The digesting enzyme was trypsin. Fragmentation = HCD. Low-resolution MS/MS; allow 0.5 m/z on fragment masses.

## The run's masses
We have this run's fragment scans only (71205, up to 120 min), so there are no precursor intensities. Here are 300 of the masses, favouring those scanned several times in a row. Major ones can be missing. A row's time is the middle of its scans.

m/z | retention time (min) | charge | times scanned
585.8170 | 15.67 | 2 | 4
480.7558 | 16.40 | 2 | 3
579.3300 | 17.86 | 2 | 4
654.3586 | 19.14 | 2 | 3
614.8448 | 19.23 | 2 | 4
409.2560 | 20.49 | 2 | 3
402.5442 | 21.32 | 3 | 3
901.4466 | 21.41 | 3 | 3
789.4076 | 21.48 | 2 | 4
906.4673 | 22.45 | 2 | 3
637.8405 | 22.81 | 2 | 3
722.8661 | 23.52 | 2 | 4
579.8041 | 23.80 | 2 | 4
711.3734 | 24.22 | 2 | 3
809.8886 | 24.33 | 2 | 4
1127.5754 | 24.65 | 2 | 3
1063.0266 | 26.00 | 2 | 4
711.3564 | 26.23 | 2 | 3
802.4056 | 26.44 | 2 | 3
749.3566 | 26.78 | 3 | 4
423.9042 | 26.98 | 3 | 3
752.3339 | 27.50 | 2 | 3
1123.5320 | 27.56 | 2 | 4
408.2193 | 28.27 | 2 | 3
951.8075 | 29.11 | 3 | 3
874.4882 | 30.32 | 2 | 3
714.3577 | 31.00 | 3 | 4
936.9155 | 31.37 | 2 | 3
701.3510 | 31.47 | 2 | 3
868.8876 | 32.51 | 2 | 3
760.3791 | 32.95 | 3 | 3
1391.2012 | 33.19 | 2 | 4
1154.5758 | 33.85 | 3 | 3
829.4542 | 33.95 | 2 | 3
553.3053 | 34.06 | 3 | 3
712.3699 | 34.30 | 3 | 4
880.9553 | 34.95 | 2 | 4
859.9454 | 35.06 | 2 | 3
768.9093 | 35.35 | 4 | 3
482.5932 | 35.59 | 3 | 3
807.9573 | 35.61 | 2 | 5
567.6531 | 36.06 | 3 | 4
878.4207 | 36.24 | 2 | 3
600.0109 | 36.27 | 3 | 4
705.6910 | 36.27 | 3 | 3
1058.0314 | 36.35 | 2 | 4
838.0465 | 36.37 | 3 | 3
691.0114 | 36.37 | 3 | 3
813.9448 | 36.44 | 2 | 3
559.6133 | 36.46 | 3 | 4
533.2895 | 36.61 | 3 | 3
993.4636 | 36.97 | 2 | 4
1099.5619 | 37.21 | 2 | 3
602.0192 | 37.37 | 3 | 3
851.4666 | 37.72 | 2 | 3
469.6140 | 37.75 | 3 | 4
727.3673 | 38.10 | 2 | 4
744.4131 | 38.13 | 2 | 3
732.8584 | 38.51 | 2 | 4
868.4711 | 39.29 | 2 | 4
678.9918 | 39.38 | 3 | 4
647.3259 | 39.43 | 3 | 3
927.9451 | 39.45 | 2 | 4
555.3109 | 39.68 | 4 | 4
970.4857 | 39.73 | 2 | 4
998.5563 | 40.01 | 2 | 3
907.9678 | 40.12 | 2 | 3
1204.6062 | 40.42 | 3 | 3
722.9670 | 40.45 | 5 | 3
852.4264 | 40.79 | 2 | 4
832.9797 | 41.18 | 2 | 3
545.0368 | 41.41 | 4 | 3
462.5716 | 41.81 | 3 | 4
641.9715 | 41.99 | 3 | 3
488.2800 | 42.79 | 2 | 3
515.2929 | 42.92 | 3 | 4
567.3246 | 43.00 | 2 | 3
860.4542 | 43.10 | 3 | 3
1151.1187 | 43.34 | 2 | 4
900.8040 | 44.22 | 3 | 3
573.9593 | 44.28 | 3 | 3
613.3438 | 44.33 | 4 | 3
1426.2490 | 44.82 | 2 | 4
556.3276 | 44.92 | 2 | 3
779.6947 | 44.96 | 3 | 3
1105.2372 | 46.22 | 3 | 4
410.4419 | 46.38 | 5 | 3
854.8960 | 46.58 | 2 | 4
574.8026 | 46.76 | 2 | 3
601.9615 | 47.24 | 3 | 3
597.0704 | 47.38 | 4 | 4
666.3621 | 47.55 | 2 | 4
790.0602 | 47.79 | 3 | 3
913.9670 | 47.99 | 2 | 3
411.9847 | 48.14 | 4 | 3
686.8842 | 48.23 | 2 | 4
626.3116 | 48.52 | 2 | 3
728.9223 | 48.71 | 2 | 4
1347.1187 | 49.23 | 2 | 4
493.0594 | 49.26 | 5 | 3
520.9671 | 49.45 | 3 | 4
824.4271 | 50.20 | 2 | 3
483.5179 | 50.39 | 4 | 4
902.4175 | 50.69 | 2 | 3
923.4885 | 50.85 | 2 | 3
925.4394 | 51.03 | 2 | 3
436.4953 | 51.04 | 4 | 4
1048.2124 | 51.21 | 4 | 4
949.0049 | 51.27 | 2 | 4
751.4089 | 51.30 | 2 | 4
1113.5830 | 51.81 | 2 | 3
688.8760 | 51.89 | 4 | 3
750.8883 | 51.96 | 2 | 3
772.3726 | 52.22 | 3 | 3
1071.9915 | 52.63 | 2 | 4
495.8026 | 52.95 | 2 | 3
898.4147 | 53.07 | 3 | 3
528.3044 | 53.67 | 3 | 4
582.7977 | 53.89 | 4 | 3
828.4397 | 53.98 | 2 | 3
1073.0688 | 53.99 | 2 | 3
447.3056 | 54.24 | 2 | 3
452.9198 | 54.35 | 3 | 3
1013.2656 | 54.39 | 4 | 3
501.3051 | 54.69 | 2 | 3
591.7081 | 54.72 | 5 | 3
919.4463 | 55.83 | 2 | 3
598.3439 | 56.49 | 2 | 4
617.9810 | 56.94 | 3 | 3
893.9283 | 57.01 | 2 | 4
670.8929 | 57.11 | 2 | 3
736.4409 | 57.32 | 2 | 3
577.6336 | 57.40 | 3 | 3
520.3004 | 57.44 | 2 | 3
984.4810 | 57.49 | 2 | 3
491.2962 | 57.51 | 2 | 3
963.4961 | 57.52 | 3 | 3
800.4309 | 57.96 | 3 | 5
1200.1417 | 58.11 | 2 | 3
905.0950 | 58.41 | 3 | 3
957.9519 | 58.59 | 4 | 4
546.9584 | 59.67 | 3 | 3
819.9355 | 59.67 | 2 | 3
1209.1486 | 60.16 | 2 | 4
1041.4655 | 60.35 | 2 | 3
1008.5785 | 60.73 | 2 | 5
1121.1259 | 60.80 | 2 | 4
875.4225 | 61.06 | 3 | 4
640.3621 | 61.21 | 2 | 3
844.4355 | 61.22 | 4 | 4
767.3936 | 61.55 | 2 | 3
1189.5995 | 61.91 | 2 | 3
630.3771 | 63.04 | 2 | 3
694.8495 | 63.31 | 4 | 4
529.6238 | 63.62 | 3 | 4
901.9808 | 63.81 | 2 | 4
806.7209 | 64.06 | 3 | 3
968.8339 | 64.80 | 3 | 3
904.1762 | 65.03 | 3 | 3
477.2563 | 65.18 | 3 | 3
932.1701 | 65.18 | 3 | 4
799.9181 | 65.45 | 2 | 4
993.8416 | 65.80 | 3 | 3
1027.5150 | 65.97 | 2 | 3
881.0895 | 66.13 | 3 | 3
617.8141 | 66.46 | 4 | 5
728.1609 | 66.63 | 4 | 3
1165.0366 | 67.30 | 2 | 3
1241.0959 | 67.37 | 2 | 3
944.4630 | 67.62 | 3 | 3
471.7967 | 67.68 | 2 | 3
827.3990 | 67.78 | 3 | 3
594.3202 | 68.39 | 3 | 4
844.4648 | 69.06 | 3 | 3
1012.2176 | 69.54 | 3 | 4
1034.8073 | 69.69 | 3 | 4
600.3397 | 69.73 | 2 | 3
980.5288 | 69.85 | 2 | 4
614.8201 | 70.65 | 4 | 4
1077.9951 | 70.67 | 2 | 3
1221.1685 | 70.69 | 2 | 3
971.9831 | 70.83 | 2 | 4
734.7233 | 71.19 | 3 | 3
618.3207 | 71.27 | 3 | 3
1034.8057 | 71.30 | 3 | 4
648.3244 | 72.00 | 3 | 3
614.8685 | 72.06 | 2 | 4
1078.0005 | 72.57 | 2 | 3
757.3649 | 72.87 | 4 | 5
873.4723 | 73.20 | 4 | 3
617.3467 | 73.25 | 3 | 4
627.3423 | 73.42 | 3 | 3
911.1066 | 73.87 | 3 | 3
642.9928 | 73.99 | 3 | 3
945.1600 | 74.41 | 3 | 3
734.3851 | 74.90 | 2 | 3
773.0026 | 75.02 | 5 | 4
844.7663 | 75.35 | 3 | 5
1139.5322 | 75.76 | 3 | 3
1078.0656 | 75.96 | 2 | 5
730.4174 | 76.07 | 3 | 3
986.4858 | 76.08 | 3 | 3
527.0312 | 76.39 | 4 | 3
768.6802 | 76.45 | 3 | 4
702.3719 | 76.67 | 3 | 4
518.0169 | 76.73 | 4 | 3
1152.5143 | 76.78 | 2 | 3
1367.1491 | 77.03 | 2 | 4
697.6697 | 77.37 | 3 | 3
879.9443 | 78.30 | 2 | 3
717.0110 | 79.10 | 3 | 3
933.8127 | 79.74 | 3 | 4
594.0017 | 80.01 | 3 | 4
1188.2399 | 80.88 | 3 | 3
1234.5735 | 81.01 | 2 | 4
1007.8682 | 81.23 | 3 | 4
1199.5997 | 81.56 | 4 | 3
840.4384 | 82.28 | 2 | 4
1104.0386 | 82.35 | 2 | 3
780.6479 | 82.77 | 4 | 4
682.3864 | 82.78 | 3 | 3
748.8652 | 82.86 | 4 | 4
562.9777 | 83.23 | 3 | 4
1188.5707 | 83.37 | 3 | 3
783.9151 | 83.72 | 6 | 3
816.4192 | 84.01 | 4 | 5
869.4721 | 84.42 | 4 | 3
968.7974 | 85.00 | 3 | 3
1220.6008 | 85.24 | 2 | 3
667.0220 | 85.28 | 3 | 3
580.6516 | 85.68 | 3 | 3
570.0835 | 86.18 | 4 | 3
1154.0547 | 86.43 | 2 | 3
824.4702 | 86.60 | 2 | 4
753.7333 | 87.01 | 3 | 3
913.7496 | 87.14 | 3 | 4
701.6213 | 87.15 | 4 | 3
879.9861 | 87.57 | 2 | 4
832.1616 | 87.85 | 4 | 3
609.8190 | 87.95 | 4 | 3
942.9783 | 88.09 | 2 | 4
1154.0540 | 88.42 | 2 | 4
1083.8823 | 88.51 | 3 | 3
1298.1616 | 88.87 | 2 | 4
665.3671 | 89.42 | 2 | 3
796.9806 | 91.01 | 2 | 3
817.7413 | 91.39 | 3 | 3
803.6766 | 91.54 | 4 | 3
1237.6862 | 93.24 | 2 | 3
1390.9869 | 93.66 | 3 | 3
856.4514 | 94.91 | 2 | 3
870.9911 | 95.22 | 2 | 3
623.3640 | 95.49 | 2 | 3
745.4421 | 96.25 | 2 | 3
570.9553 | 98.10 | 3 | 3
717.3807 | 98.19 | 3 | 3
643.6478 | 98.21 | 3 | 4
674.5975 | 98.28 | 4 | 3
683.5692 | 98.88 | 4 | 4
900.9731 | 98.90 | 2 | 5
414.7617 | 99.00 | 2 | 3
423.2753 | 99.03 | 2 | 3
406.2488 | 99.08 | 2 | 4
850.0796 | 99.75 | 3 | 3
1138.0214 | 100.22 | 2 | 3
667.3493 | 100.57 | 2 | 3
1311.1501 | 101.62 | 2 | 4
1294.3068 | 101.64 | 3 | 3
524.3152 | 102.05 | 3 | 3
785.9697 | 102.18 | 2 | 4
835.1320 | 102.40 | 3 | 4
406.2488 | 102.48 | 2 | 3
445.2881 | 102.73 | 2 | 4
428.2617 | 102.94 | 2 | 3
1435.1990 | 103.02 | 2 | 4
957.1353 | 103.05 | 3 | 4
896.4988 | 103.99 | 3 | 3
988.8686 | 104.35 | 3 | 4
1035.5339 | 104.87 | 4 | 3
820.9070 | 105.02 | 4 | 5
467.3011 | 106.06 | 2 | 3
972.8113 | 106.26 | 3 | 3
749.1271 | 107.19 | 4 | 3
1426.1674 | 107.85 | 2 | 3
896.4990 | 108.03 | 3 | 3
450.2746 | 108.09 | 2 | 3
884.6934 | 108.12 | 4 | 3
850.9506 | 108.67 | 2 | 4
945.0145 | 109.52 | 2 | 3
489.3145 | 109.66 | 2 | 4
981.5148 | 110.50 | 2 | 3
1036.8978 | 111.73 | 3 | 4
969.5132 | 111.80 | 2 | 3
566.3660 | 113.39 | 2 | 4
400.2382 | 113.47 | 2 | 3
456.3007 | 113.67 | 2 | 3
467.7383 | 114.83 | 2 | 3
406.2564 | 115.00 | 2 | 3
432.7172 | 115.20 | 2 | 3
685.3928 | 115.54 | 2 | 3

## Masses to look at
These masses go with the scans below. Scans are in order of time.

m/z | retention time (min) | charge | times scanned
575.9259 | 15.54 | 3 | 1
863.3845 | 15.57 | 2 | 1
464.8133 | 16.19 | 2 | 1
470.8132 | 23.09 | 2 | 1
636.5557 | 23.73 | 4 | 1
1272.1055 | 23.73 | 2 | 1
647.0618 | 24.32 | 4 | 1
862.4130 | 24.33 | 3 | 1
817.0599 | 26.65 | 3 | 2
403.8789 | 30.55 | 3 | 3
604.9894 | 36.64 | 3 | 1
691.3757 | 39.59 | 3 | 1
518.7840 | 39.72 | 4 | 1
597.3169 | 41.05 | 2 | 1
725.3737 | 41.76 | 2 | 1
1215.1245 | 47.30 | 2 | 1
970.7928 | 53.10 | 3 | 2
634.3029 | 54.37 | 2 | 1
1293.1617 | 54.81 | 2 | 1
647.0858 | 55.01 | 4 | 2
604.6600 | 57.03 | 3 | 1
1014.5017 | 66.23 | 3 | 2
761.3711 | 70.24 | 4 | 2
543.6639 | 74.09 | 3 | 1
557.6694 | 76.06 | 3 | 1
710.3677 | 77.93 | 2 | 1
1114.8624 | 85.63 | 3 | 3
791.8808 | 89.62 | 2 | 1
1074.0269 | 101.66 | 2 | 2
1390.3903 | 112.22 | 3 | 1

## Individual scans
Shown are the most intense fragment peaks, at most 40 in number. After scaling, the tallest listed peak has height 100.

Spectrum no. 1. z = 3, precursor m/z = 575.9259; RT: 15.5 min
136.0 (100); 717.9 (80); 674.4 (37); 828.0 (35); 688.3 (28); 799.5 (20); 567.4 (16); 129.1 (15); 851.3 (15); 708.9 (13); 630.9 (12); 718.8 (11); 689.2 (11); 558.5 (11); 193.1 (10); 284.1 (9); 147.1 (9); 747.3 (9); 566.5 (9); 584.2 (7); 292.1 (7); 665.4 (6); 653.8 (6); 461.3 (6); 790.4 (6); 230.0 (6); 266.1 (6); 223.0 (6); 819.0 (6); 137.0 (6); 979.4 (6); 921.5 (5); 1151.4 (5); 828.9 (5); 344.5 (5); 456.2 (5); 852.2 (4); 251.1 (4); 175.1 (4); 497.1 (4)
Annotation: 147.1: y1, 284.1: y2, 688.3: y6, 851.3: y7, 979.4: y8, 558.5: y9++, 630.9: y11++, 674.4: y12++, 717.9: y13++, 799.5: y14++, 828.0: y15++, 129.1: b2, 292.1: b3, 747.3: b8, 266.1: y2-H2O, 665.4: y12-H2O++, 708.9: y13-H2O++, 819.0: y15-H2O++, 136.0: imm. Y, 689.2: y6 isotope, 852.2: y7 isotope
Potential peptides:
- AGYSSGSHQYPSGYHK: high

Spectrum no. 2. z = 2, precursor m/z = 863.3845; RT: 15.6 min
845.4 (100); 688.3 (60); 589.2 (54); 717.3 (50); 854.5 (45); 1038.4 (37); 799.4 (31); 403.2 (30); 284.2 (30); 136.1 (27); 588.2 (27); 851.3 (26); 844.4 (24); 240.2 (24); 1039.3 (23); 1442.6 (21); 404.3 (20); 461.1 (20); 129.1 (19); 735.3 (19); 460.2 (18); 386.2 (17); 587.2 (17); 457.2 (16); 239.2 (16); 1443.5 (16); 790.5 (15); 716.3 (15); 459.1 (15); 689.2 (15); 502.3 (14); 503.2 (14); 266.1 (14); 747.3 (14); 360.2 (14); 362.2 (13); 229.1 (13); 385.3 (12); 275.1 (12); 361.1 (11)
The same neutral mass as scan 1, at another charge and at about the same time. Shared peaks include scan 1's b8, y2, y6, y7 and y14++.
Annotation: 284.2: y2, 688.3: y6, 851.3: y7, 799.4: y14++, 747.3: b8, 1038.4: b10, 1442.6: b14, 266.1: y2-H2O, 275.1: b3-NH3, 129.1: b2 or y1-H2O, 790.5: b15++ or y14-H2O++, 854.5: p-H2O++, 136.1: imm. Y, 689.2: y6 isotope, 1039.3: b10 isotope, 1443.5: b14 isotope
Potential peptides:
- AGYSSGSHQYPSGYHK: fairly high

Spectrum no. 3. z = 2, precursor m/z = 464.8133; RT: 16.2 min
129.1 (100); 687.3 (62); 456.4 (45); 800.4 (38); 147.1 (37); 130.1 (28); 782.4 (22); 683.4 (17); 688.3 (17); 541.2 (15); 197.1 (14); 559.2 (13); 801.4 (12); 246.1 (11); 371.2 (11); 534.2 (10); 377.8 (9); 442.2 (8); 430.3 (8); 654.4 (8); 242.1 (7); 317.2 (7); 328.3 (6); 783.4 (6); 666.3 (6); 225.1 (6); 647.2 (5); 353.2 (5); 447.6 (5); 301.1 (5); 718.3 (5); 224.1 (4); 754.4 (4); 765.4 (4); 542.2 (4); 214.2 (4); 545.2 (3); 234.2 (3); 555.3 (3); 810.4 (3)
Annotation: 147.1: y1, 246.1: y2, 317.2: y3, 430.3: y4, 559.2: y5, 687.3: y6, 800.4: y7, 242.1: b2, 683.4: b6, 782.4: b7, 129.1: y1-H2O, 541.2: y5-H2O, 224.1: b2-H2O, 225.1: b2-NH3, 353.2: b3-NH3, 666.3: b6-NH3, 765.4: b7-NH3, 214.2: a2, 688.3: y6 isotope, 801.4: y7 isotope
Potential peptides:
- KIKELAVK: high

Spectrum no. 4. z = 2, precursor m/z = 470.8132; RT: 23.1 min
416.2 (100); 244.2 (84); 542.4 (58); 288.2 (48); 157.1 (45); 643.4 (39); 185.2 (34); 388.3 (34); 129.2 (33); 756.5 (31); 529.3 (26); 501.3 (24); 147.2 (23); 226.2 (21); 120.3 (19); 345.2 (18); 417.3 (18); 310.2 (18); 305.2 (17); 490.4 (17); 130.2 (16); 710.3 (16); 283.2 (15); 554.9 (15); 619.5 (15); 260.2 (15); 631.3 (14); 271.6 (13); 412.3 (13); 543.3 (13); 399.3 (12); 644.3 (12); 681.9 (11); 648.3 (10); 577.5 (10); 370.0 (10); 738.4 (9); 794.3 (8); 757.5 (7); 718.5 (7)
Annotation: 147.2: y1, 260.2: y2, 388.3: y3, 542.4: y5, 643.4: y6, 756.5: y7, 185.2: b2, 399.3: b4, 794.3: b8, 157.1: a2, 543.3: y5 isotope, 644.3: y6 isotope, 757.5: y7 isotope
Potential peptides:
- ALLTPGKLK: high

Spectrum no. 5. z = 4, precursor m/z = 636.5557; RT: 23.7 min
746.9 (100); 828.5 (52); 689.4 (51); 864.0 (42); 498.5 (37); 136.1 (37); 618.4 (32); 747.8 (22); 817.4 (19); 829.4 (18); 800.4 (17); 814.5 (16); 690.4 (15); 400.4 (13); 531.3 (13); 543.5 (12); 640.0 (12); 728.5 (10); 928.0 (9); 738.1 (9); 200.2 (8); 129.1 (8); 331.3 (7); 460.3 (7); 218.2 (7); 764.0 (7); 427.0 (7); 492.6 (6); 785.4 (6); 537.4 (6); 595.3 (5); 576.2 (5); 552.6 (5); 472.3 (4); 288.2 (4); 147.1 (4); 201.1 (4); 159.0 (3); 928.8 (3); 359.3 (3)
Annotation: 147.1: y1, 218.2: y2, 331.3: y3, 460.3: y4, 531.3: y5, 618.4: y6, 689.4: y7, 817.4: y8, 595.3: b5, 640.0: b12++, 746.9: b14++, 498.5: b14+++, 828.5: b15++, 864.0: b16++, 928.0: b17++, 129.1: y1-H2O, 738.1: b14-H2O++, 136.1: imm. Y
Potential peptides:
- KAEEHISSSHGDVDYAQASAELAK: high

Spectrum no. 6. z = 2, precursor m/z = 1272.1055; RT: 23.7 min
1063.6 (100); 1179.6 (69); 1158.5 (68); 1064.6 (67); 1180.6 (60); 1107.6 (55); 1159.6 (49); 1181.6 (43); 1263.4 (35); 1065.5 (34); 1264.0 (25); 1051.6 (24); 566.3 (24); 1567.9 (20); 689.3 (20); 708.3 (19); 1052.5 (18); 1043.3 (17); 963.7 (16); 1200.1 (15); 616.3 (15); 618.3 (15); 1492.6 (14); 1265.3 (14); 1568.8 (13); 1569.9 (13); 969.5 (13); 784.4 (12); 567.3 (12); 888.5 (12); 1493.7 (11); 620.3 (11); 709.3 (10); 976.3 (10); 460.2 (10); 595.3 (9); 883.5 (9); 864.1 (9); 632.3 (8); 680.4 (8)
The same neutral mass as scan 5, in a different charge state and at about the same time. Recurring here: scan 5's b5, y4, y6 and y7.
Annotation: 460.2: y4, 618.3: y6, 689.3: y7, 888.5: y9, 1051.6: y10, 595.3: b5, 708.3: b6, 969.5: b9, 1492.6: b14, 963.7: b18++, 680.4: a6 or b13-H2O++, 1263.4: p-H2O++, 1264.0: p-NH3++, 709.3: b6 isotope, 1052.5: y10 isotope, 1493.7: b14 isotope
Potential peptides:
- KAEEHISSSHGDVDYAQASAELAK: high

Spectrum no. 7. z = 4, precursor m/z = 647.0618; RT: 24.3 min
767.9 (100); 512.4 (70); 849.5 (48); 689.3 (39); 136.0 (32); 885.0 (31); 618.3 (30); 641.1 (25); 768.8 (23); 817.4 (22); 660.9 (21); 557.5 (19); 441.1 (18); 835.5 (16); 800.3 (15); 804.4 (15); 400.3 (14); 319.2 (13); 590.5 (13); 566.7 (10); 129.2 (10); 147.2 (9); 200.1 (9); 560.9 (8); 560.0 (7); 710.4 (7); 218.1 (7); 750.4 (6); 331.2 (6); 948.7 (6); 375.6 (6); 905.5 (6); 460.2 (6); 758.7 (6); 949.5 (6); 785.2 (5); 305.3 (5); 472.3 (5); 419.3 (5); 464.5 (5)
Compared with scan 6, this peptide measures about 42.02 Da heavier. The peaks in common include that scan's y4, y6 and y7. Moved by the same mass: scan 6's b6 to 750.4.
Annotation: 147.2: y1, 218.1: y2, 331.2: y3, 460.2: y4, 618.3: y6, 689.3: y7, 817.4: y8, 319.2: b5++, 750.4: b6, 375.6: b6++, 419.3: b7++, 660.9: b12++, 441.1: b12+++, 767.9: b14++, 512.4: b14+++, 849.5: b15++, 566.7: b15+++, 885.0: b16++, 590.5: b16+++, 129.2: y1-H2O, 200.1: y2-H2O, 758.7: b14-H2O++, 472.3: a4, 136.0: imm. Y
Potential peptides:
- K[Acetyl]AEEHISSSHGDVDYAQASAELAK: medium
- [Acetyl]-KAEEHISSSHGDVDYAQASAELAK: very low

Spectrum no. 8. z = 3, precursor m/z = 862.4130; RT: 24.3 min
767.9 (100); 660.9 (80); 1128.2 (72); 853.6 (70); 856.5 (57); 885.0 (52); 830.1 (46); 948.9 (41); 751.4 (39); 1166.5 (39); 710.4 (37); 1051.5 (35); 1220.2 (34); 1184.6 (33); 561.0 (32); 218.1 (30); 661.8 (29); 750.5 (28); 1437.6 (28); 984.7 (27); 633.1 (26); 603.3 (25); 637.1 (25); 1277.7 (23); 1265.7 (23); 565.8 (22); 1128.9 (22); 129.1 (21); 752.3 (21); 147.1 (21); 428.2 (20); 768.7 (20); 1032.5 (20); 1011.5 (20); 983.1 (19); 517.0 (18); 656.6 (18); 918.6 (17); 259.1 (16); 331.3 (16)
Compared with scan 6, this peptide measures about 42.02 Da heavier. Shared peaks include that scan's y10. Shifted by that mass, divided by the ion's charge: that scan's b6 to 750.5, b9 to 1011.5, b18++ to 984.7.
Annotation: 147.1: y1, 218.1: y2, 331.3: y3, 1051.5: y10, 1166.5: y11, 1265.7: y12, 1437.6: y14, 918.6: y18++, 750.5: b6, 1011.5: b9, 603.3: b11++, 660.9: b12++, 710.4: b13++, 767.9: b14++, 885.0: b16++, 948.9: b17++, 984.7: b18++, 656.6: b18+++, 1128.2: b21++, 1184.6: b22++, 1220.2: b23++, 129.1: y1-H2O, 633.1: b17+++ or y12++, 856.5: p-H2O+++
Potential peptides:
- K[Acetyl]AEEHISSSHGDVDYAQASAELAK: fairly high

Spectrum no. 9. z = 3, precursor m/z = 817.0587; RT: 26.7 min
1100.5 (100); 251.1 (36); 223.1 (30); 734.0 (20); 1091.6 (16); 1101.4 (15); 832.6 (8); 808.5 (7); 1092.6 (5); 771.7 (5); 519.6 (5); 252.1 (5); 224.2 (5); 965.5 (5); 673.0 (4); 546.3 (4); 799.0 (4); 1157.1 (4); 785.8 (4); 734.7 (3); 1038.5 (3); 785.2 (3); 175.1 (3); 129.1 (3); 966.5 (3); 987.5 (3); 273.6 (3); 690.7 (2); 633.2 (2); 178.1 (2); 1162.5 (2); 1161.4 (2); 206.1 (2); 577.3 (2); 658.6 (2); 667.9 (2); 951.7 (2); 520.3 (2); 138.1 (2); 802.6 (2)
Annotation: 175.1: y1, 546.3: y4, 1038.5: y8, 577.3: y9++, 832.6: y13++, 951.7: y15++, 1100.5: y18++, 734.0: y18+++, 251.1: b2, 223.1: a2
Potential peptides:
- HLPEATHHFPEDYITDRSQR: fairly high

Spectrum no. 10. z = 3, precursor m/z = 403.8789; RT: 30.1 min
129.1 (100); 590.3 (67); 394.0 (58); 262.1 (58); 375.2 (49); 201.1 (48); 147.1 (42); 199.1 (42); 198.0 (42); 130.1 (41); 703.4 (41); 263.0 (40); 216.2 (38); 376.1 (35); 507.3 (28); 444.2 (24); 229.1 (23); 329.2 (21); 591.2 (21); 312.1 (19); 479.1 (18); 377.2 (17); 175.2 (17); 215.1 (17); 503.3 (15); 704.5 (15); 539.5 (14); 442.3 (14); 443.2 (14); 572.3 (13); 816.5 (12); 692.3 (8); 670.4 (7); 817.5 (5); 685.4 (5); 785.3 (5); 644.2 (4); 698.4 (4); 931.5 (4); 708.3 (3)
Annotation: 147.1: y1, 262.1: y2, 375.2: y3, 503.3: y4, 590.3: y5, 703.4: y6, 816.5: y7, 931.5: y8, 394.0: b3, 129.1: y1-H2O, 572.3: y5-H2O, 685.4: y6-H2O, 479.1: a4, 591.2: y5 isotope, 704.5: y6 isotope, 817.5: y7 isotope
Potential peptides:
- MM[Oxidation]DLISKIDK: medium
- M[Oxidation]MDLISKIDK: very low

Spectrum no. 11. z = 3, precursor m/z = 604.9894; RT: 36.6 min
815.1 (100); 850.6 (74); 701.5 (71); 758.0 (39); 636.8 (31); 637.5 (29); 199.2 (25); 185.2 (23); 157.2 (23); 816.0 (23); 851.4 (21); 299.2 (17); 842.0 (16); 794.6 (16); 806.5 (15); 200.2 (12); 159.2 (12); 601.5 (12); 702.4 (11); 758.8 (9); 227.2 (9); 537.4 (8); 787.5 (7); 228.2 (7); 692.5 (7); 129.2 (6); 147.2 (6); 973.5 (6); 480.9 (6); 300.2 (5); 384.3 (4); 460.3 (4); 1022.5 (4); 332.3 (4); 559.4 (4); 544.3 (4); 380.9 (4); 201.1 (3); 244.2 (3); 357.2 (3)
Annotation: 460.3: y3, 380.9: y6++, 480.9: y8++, 537.4: y9++, 601.5: y10++, 636.8: y11++, 701.5: y12++, 758.0: y13++, 815.1: y14++, 850.6: y15++, 185.2: b2, 299.2: b3, 544.3: y4-NH3, 692.5: y12-H2O++, 384.3: a4, 157.2: a2 or y1-H2O
Potential peptides:
- IANLEAQLAEAQTRER: high

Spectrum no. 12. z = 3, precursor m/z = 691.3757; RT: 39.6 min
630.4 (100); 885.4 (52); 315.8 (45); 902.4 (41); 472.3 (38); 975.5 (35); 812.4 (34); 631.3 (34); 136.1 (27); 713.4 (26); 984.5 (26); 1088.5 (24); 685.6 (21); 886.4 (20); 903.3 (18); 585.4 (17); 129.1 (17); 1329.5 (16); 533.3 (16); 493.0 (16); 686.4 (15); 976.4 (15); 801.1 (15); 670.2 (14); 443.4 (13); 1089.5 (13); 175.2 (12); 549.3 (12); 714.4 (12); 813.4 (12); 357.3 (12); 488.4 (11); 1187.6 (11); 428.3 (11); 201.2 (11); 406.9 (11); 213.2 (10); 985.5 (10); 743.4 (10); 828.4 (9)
Annotation: 175.2: y1, 472.3: y4, 585.4: y5, 713.4: y6, 828.4: y7, 885.4: y8, 443.4: y8++, 984.5: y9, 493.0: y9++, 549.3: y10++, 630.4: y11++, 812.4: b7, 406.9: b7++, 975.5: b8, 488.4: b8++, 1088.5: b9, 1187.6: b10, 801.1: b14++, 357.3: b6++ or y6++, 685.6: p-H2O+++, 136.1: imm. Y, 714.4: y6 isotope, 813.4: b7 isotope, 886.4: y8 isotope, 976.4: b8 isotope, 985.5: y9 isotope, 1089.5: b9 isotope
Potential peptides:
- ERIEQGVYLVGDKLPAER: high

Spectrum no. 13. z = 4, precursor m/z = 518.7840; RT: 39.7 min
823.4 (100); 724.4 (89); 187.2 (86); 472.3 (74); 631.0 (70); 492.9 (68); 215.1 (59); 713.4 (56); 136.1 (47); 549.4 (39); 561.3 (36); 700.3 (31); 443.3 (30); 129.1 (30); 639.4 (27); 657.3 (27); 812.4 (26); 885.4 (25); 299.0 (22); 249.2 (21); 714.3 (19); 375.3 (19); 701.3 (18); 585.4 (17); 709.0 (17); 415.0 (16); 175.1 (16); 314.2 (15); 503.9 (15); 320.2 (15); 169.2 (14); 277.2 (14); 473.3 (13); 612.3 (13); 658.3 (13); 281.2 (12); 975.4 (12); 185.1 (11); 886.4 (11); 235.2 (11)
Same neutral mass as scan 12, at another charge and at about the same time. Shared peaks include scan 12's b8, y1, y4, y5, y8, y8++, y9++ and y10++.
Annotation: 175.1: y1, 375.3: y3, 472.3: y4, 585.4: y5, 885.4: y8, 443.3: y8++, 492.9: y9++, 549.4: y10++, 631.0: y11++, 709.0: y13++, 812.4: b7, 975.4: b8, 639.4: b5-NH3, 713.4: b6 or y6, 136.1: imm. Y, 473.3: y4 isotope, 886.4: y8 isotope
Potential peptides:
- ERIEQGVYLVGDKLPAER: high

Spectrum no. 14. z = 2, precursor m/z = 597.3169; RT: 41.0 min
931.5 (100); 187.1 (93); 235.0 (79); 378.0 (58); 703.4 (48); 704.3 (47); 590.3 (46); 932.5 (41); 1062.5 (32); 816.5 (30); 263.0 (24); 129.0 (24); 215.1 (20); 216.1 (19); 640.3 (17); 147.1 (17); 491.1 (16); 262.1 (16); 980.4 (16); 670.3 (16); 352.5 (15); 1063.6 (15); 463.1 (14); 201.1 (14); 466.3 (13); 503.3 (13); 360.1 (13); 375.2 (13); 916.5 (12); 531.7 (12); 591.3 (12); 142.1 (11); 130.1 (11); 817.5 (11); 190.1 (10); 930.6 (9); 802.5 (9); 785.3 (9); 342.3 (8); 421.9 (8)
Annotation: 147.1: y1, 262.1: y2, 375.2: y3, 503.3: y4, 590.3: y5, 703.4: y6, 816.5: y7, 931.5: y8, 466.3: y8++, 1062.5: y9, 531.7: y9++, 263.0: b2, 378.0: b3, 491.1: b4, 129.0: y1-H2O, 360.1: b3-H2O, 235.0: a2, 463.1: a4, 591.3: y5 isotope, 817.5: y7 isotope, 1063.6: y9 isotope
Potential peptides:
- MMDLISKIDK: high

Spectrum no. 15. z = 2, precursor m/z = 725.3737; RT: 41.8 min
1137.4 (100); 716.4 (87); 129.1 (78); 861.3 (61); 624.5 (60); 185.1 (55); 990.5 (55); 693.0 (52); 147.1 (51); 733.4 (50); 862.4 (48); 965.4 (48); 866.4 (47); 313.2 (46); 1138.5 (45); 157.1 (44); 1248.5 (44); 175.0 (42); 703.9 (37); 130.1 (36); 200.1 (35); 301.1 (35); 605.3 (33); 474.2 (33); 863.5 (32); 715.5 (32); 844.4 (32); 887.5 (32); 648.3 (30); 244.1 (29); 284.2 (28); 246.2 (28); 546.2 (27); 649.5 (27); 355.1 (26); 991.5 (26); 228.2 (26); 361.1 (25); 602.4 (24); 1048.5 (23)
Annotation: 147.1: y1, 246.2: y2, 474.2: y4, 605.3: y5, 733.4: y6, 861.3: y7, 990.5: y8, 1137.4: y9, 185.1: b2, 313.2: b3, 129.1: y1-H2O, 228.2: y2-H2O, 157.1: a2, 716.4: p-H2O++, 991.5: y8 isotope, 1138.5: y9 isotope
Potential peptides:
- IAQFEQQMEVVK: high

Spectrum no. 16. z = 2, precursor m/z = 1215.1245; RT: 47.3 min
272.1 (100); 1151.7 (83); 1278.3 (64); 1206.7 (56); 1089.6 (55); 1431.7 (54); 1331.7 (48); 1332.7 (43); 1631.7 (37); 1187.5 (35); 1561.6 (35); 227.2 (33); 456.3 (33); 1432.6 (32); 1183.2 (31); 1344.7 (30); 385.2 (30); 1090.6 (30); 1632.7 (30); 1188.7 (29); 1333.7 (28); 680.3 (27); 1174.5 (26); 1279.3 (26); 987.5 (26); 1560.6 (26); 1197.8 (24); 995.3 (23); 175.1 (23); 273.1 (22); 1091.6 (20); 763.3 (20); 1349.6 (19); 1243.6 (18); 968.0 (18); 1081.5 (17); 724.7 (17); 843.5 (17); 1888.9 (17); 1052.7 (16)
Annotation: 175.1: y1, 272.1: y2, 385.2: y3, 456.3: y4, 680.3: y6, 843.5: y7, 987.5: y9, 1243.6: y11, 1344.7: y12, 1431.7: y13, 1560.6: y14, 1631.7: y15, 1888.9: y18, 995.3: y19++, 1052.7: y20++, 227.2: b2, 1432.6: y13 isotope, 1632.7: y15 isotope
Potential peptides:
- LLVNTGSLAESTQQSGYSHAIPR: high

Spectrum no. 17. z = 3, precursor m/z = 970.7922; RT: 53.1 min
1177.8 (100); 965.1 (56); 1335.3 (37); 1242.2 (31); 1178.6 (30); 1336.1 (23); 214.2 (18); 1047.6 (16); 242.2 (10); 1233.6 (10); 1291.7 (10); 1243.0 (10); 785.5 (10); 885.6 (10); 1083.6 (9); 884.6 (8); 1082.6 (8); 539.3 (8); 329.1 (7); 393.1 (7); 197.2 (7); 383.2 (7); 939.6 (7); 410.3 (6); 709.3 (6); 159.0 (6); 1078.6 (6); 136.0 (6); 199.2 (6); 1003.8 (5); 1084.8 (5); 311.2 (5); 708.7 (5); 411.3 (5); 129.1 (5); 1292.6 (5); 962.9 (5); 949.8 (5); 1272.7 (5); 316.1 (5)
Annotation: 1003.8: y18++, 1047.6: y19++, 1177.8: y21++, 785.5: y21+++, 1242.2: y22++, 1291.7: y23++, 1335.3: y24++, 242.2: b2, 329.1: b3, 383.2: y3-NH3, 884.6: y24-H2O+++, 311.2: b3-H2O, 410.3: b4-H2O, 539.3: b5-H2O, 1272.7: b11-H2O, 214.2: a2, 965.1: p-H2O+++, 136.0: imm. Y
Potential peptides:
- QLSVEPYSQEEAERAAGMGSYVQPQR: fairly high

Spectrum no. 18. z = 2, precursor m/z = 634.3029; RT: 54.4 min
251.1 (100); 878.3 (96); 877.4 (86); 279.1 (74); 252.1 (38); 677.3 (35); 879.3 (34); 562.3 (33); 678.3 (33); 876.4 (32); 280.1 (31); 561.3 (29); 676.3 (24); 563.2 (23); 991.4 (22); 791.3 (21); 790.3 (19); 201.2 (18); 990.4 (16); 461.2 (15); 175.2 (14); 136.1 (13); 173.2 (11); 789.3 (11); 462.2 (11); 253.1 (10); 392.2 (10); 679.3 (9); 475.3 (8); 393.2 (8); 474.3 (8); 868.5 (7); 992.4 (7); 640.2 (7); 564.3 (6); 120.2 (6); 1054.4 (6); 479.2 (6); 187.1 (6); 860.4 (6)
Annotation: 175.2: y1, 474.3: y4, 561.3: y5, 676.3: y6, 789.3: y7, 876.4: y8, 279.1: b2, 392.2: b3, 479.2: b4, 461.2: b4-H2O, 251.1: a2, 136.1: imm. Y
Potential peptides:
- DYISIDSPMAR: high

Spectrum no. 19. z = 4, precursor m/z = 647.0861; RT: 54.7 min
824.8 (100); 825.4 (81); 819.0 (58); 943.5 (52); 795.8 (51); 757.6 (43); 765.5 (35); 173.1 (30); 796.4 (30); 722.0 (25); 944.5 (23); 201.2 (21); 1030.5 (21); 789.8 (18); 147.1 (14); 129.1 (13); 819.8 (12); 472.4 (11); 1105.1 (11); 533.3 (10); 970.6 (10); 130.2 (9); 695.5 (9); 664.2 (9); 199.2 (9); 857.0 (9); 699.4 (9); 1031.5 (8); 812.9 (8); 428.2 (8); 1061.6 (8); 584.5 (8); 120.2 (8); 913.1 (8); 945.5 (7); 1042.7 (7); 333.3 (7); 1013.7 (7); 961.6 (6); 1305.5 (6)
Annotation: 147.1: y1, 333.3: y3, 533.3: y5, 943.5: y9, 1030.5: y10, 584.5: y11++, 695.5: y19+++, 757.6: y21+++, 795.8: y22+++, 824.8: y23+++, 201.2: b2, 129.1: y1-H2O, 428.2: y4-H2O, 1061.6: b20-H2O++, 173.1: a2, 472.4: b9++ or y9++, 812.9: b15-H2O++ or y15-H2O++, 120.2: imm. F, 944.5: y9 isotope, 1031.5: y10 isotope
Potential peptides:
- ISN[Deamidated]GEGVERVFQTHSPVVDSISVK: low
- ISNGEGVERVFQ[Deamidated]THSPVVDSISVK: very low

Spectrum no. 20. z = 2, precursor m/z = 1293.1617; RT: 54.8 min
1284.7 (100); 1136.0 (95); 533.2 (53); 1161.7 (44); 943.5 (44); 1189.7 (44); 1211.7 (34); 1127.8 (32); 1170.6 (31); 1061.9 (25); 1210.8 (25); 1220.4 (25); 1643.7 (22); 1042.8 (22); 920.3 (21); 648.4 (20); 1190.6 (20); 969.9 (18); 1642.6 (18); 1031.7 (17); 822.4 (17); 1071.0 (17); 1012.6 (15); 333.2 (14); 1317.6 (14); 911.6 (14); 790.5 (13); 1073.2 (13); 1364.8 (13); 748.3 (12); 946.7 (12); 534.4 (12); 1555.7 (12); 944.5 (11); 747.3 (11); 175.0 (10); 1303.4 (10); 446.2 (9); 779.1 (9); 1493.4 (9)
Annotation: 333.2: y3, 446.2: y4, 533.2: y5, 648.4: y6, 747.3: y7, 1042.8: y19++, 1136.0: y21++, 1189.7: b11, 1317.6: b12, 1555.7: b14, 920.3: b17++, 1170.6: b22++, 1220.4: b23++, 1012.6: y10-H2O, 943.5: y9 or b9, 1161.7: b22-H2O++ or a11, 1642.6: b15 or y15, 1190.6: b11 isotope
Potential peptides:
- ISN[Deamidated]GEGVERVFQTHSPVVDSISVK: medium
- ISNGEGVERVFQ[Deamidated]THSPVVDSISVK: very low

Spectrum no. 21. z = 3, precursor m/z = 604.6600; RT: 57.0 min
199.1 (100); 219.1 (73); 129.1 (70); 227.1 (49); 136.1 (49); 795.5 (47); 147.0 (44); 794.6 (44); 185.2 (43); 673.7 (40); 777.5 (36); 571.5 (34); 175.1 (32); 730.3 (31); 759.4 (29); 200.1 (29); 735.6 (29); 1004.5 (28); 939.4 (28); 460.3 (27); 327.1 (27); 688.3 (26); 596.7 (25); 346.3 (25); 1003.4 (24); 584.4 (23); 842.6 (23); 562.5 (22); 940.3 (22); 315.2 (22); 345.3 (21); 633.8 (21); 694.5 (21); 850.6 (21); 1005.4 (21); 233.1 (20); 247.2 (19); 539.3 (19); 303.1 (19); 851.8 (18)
Annotation: none made
Potential peptides: no peptide assigned

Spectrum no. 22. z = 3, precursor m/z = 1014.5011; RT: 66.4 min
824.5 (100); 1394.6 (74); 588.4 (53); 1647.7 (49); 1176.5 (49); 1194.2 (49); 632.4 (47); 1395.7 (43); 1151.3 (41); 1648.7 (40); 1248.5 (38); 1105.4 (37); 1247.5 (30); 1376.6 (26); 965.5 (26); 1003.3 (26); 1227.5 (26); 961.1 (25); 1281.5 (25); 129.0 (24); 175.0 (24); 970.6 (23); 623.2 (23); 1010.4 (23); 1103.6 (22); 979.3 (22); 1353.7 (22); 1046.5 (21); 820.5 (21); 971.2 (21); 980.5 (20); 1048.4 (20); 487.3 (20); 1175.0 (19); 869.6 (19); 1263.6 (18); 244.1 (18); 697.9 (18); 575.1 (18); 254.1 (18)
Annotation: 175.0: y1, 588.4: y4, 1048.4: y8, 1105.4: y9, 1176.5: y10, 1247.5: y11, 1394.6: y12, 965.5: b10, 1281.5: b13, 1227.5: b25++, 1263.6: b13-H2O, 697.9: b14++ or y12++, 824.5: y15++ or b17++, 1046.5: b22-NH3++ or b22-H2O++, 1376.6: y12-H2O or b14-H2O, 1647.7: y15 or b17, 1395.7: y12 isotope
Potential peptides:
- VQSGIHGNATQTSIPGVFAAGDVMDHIYR: fairly high

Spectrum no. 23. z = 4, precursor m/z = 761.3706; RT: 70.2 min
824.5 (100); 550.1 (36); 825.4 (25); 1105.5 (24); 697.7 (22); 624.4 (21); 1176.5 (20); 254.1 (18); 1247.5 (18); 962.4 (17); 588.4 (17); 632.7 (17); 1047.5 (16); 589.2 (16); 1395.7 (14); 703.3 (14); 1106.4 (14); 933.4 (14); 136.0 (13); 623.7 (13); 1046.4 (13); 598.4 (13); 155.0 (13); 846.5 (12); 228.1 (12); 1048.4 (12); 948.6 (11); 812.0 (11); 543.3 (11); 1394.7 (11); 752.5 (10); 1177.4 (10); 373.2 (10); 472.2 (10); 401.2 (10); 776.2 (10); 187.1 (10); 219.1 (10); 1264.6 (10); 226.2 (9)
Annotation: 226.2: y3++, 588.4: y4, 703.3: y5, 933.4: y7, 1048.4: y8, 1105.5: y9, 1176.5: y10, 1247.5: y11, 624.4: y11++, 1394.7: y12, 776.2: y14++, 824.5: y15++, 550.1: y15+++, 228.1: b2, 598.4: b12++, 1395.7: b14, 1264.6: b13-H2O, 136.0: imm. Y, 1106.4: y9 isotope, 1177.4: y10 isotope
Potential peptides:
- VQSGIHGN[Deamidated]ATQTSIPGVFAAGDVMDHIYR: low
- VQSGIHGNATQ[Deamidated]TSIPGVFAAGDVMDHIYR: very low
- VQ[Deamidated]SGIHGNATQTSIPGVFAAGDVMDHIYR: very low

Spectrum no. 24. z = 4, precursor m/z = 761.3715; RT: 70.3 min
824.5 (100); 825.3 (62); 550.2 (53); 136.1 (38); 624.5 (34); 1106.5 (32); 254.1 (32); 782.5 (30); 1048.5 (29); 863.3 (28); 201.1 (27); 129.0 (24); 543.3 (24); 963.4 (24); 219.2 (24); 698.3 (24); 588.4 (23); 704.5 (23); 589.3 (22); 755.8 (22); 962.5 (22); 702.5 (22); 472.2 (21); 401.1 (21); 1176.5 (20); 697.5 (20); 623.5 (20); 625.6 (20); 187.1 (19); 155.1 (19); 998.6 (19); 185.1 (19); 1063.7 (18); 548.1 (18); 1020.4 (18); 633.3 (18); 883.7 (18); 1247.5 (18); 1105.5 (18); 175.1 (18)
Annotation: 175.1: y1, 588.4: y4, 1048.5: y8, 1105.5: y9, 1176.5: y10, 1247.5: y11, 624.5: y11++, 824.5: y15++, 550.2: y15+++, 187.1: b4++, 548.1: b11++, 201.1: a2, 698.3: b14++ or y12++, 136.1: imm. Y
Potential peptides:
- VQ[Deamidated]SGIHGNATQTSIPGVFAAGDVMDHIYR: very low
- VQSGIHGN[Deamidated]ATQTSIPGVFAAGDVMDHIYR: very low
- VQSGIHGNATQ[Deamidated]TSIPGVFAAGDVMDHIYR: very low

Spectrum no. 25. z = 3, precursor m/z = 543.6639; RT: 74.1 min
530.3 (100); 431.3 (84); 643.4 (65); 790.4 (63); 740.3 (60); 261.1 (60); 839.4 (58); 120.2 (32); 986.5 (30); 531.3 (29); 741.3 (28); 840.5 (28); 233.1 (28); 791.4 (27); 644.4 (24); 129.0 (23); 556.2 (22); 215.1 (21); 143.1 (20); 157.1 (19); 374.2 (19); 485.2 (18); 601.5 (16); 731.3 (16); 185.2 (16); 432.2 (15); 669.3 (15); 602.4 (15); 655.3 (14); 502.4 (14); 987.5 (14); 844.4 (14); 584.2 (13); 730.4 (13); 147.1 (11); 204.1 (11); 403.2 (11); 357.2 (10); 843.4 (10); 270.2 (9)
Annotation: 147.1: y1, 204.1: y2, 261.1: y3, 374.2: y4, 431.3: y5, 530.3: y6, 643.4: y7, 790.4: y8, 185.2: b2, 669.3: b7, 740.3: b8, 839.4: b9, 986.5: b10, 129.0: y1-H2O, 357.2: y4-NH3, 157.1: a2, 485.2: b10-NH3++ or b10-H2O++, 120.2: imm. F, 432.2: y5 isotope, 531.3: y6 isotope, 644.4: y7 isotope, 741.3: b8 isotope, 791.4: y8 isotope, 840.5: b9 isotope, 987.5: b10 isotope
Potential peptides:
- AIAKDLGAVFLVGIGGK: high

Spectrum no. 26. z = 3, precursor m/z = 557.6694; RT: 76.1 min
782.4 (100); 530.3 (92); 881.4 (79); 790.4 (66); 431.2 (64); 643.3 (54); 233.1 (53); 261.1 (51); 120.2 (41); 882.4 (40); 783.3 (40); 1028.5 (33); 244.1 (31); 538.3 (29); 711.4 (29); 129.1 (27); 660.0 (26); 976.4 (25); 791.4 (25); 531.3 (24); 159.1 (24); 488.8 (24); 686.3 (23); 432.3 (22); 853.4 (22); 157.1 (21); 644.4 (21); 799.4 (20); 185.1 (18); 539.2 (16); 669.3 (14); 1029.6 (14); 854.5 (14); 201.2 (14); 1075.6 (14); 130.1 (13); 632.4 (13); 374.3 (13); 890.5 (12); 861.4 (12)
Against scan 25, this peptide measures about 42.02 Da heavier. The peaks in common include scan 25's b2, y3, y4, y5, y6, y7 and y8. Shifted by that mass: scan 25's b7 to 711.4, b8 to 782.4, b9 to 881.4, b10 to 1028.5.
Annotation: 261.1: y3, 374.3: y4, 431.2: y5, 530.3: y6, 643.3: y7, 790.4: y8, 185.1: b2, 711.4: b7, 782.4: b8, 881.4: b9, 1028.5: b10, 244.1: y3-NH3, 157.1: a2, 120.2: imm. F, 432.3: y5 isotope, 531.3: y6 isotope, 644.4: y7 isotope, 783.3: b8 isotope, 791.4: y8 isotope, 882.4: b9 isotope, 1029.6: b10 isotope
Potential peptides:
- AIAK[Acetyl]DLGAVFLVGIGGK: low

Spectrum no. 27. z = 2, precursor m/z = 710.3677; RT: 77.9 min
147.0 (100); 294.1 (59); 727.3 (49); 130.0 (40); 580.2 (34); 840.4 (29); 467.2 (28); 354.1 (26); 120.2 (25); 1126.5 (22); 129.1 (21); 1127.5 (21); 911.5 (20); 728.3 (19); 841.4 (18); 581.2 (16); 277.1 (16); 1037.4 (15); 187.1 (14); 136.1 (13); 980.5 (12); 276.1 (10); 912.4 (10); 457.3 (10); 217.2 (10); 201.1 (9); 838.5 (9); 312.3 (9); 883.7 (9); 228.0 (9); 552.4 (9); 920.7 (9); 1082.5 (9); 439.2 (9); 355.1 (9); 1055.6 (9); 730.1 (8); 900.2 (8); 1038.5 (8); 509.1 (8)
Annotation: 147.0: y1, 294.1: y2, 509.1: y5, 217.2: b2, 354.1: b3, 467.2: b4, 727.3: b6, 911.5: b8, 1055.6: b10, 1126.5: b11, 129.1: y1-H2O, 130.0: y1-NH3, 276.1: y2-H2O, 277.1: y2-NH3, 980.5: b9-H2O, 1037.4: b10-H2O, 439.2: a4, 580.2: y6 or b5, 840.4: y8 or b7, 120.2: imm. F, 355.1: b3 isotope, 728.3: b6 isotope, 912.4: b8 isotope
Potential peptides:
- TDHILFIASGAFQ: high

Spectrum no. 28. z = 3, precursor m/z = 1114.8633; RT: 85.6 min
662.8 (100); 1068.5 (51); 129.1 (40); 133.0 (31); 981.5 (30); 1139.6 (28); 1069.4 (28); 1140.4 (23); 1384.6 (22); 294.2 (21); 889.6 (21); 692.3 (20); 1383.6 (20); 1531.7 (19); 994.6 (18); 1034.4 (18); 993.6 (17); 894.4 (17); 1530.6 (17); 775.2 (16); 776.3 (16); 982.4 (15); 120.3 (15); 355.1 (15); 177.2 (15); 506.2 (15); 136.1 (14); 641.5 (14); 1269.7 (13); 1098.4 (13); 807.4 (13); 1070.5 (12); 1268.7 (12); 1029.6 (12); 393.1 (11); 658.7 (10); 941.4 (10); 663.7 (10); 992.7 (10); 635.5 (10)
Annotation: 294.2: y2, 393.1: y3, 506.2: y4, 692.3: y6, 807.4: y7, 894.4: y8, 981.5: y9, 1068.5: y10, 1139.6: y11, 1383.6: y13, 1530.6: y14, 658.7: b12++, 1268.7: b23++, 129.1: y1-H2O, 136.1: imm. Y, 982.4: y9 isotope, 1069.4: y10 isotope, 1140.4: y11 isotope, 1384.6: y13 isotope, 1531.7: y14 isotope
Potential peptides:
- LTKPEQLTGFNSEGYFFDEASSSN[Deamidated]GELVFK: fairly high

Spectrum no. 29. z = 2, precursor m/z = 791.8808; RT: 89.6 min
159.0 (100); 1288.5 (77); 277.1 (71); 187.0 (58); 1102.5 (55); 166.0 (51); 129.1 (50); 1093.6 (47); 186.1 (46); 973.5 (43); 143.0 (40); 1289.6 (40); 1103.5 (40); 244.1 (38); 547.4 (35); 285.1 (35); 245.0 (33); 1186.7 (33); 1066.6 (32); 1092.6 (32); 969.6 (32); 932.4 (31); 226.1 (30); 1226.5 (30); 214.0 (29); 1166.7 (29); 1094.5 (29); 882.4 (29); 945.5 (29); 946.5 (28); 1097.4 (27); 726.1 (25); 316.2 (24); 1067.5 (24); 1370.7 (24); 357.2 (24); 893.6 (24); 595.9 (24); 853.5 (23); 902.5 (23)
Annotation: 166.0: y1, 1097.4: y9, 1226.5: y10, 357.2: b3, 902.5: b7, 973.5: b8, 1102.5: b9, 1288.5: b11, 143.0: a2, 945.5: a8, 159.0: imm. W, 1103.5: b9 isotope, 1289.6: b11 isotope
Potential peptides:
- GLWEFRLAEGEEF: high

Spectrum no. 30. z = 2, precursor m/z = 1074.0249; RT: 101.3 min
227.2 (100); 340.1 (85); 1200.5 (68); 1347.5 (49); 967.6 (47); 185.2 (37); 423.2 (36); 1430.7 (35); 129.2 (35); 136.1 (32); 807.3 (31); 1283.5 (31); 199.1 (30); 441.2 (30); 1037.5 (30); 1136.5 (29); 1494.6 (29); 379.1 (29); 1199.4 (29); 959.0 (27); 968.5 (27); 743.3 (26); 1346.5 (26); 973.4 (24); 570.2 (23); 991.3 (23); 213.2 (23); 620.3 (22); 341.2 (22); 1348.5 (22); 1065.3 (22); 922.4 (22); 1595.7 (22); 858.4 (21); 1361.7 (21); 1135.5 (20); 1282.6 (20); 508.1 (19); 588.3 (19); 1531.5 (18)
Annotation: 379.1: y3, 508.1: y4, 807.3: y7, 922.4: y8, 1037.5: y9, 1200.5: y10, 1347.5: y11, 1494.6: y12, 1595.7: y13, 967.6: y16++, 213.2: b2, 959.0: y16-H2O++, 185.2: a2, 136.1: imm. Y, 1348.5: y11 isotope
Potential peptides:
- IVPELTFFYDN[Deamidated]SLVEGM[Oxidation]R: high

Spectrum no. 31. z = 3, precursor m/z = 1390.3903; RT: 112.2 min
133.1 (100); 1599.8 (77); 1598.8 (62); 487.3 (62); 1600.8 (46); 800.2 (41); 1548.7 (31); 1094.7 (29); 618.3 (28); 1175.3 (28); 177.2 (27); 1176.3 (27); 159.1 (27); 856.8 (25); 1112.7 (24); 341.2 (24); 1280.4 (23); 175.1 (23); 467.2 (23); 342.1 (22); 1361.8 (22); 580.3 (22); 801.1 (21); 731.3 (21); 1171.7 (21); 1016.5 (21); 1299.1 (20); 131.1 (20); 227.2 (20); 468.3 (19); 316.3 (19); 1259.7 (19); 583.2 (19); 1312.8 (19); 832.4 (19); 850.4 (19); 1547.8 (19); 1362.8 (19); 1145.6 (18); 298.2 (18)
Annotation: 487.3: y5, 618.3: y6, 731.3: y7, 832.4: y8, 1016.5: y10, 1145.6: y11, 1598.8: y15, 800.2: y15++, 227.2: b2, 1361.8: b13, 1547.8: b15, 1094.7: b21++, 159.1: imm. W, 1362.8: b13 isotope, 1599.8: y15 isotope
Potential peptides:
- LIDGTVFDSSVARGEPAEFPVNGVIPGWIEALTLMPVGSK: fairly high

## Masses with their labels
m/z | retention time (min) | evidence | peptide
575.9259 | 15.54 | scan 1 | AGYSSGSHQYPSGYHK
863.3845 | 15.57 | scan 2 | AGYSSGSHQYPSGYHK
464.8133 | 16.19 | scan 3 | KIKELAVK
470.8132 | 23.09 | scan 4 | ALLTPGKLK
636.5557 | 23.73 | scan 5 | KAEEHISSSHGDVDYAQASAELAK
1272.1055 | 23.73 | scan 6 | KAEEHISSSHGDVDYAQASAELAK
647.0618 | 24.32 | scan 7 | K[Acetyl]AEEHISSSHGDVDYAQASAELAK (site uncertain)
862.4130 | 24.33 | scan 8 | K[Acetyl]AEEHISSSHGDVDYAQASAELAK
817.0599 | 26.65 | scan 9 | HLPEATHHFPEDYITDRSQR
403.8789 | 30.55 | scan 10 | MM[Oxidation]DLISKIDK (site uncertain)
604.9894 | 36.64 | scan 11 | IANLEAQLAEAQTRER
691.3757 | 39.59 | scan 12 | ERIEQGVYLVGDKLPAER
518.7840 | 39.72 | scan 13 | ERIEQGVYLVGDKLPAER
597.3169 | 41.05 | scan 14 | MMDLISKIDK
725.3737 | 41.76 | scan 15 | IAQFEQQMEVVK
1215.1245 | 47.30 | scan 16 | LLVNTGSLAESTQQSGYSHAIPR
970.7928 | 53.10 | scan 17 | QLSVEPYSQEEAERAAGMGSYVQPQR
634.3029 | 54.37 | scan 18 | DYISIDSPMAR
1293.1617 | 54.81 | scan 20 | ISN[Deamidated]GEGVERVFQTHSPVVDSISVK (uncertain)
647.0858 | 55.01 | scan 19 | ISN[Deamidated]GEGVERVFQTHSPVVDSISVK (uncertain)
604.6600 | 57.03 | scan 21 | unknown
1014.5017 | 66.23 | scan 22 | VQSGIHGNATQTSIPGVFAAGDVMDHIYR
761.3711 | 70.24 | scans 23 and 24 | VQSGIHGN[Deamidated]ATQTSIPGVFAAGDVMDHIYR (only a guess)
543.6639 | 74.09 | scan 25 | AIAKDLGAVFLVGIGGK
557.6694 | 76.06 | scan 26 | AIAK[Acetyl]DLGAVFLVGIGGK (uncertain)
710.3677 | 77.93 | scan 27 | TDHILFIASGAFQ
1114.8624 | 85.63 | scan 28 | LTKPEQLTGFNSEGYFFDEASSSN[Deamidated]GELVFK
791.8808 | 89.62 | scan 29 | GLWEFRLAEGEEF
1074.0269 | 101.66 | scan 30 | IVPELTFFYDN[Deamidated]SLVEGM[Oxidation]R
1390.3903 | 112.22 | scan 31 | LIDGTVFDSSVARGEPAEFPVNGVIPGWIEALTLMPVGSK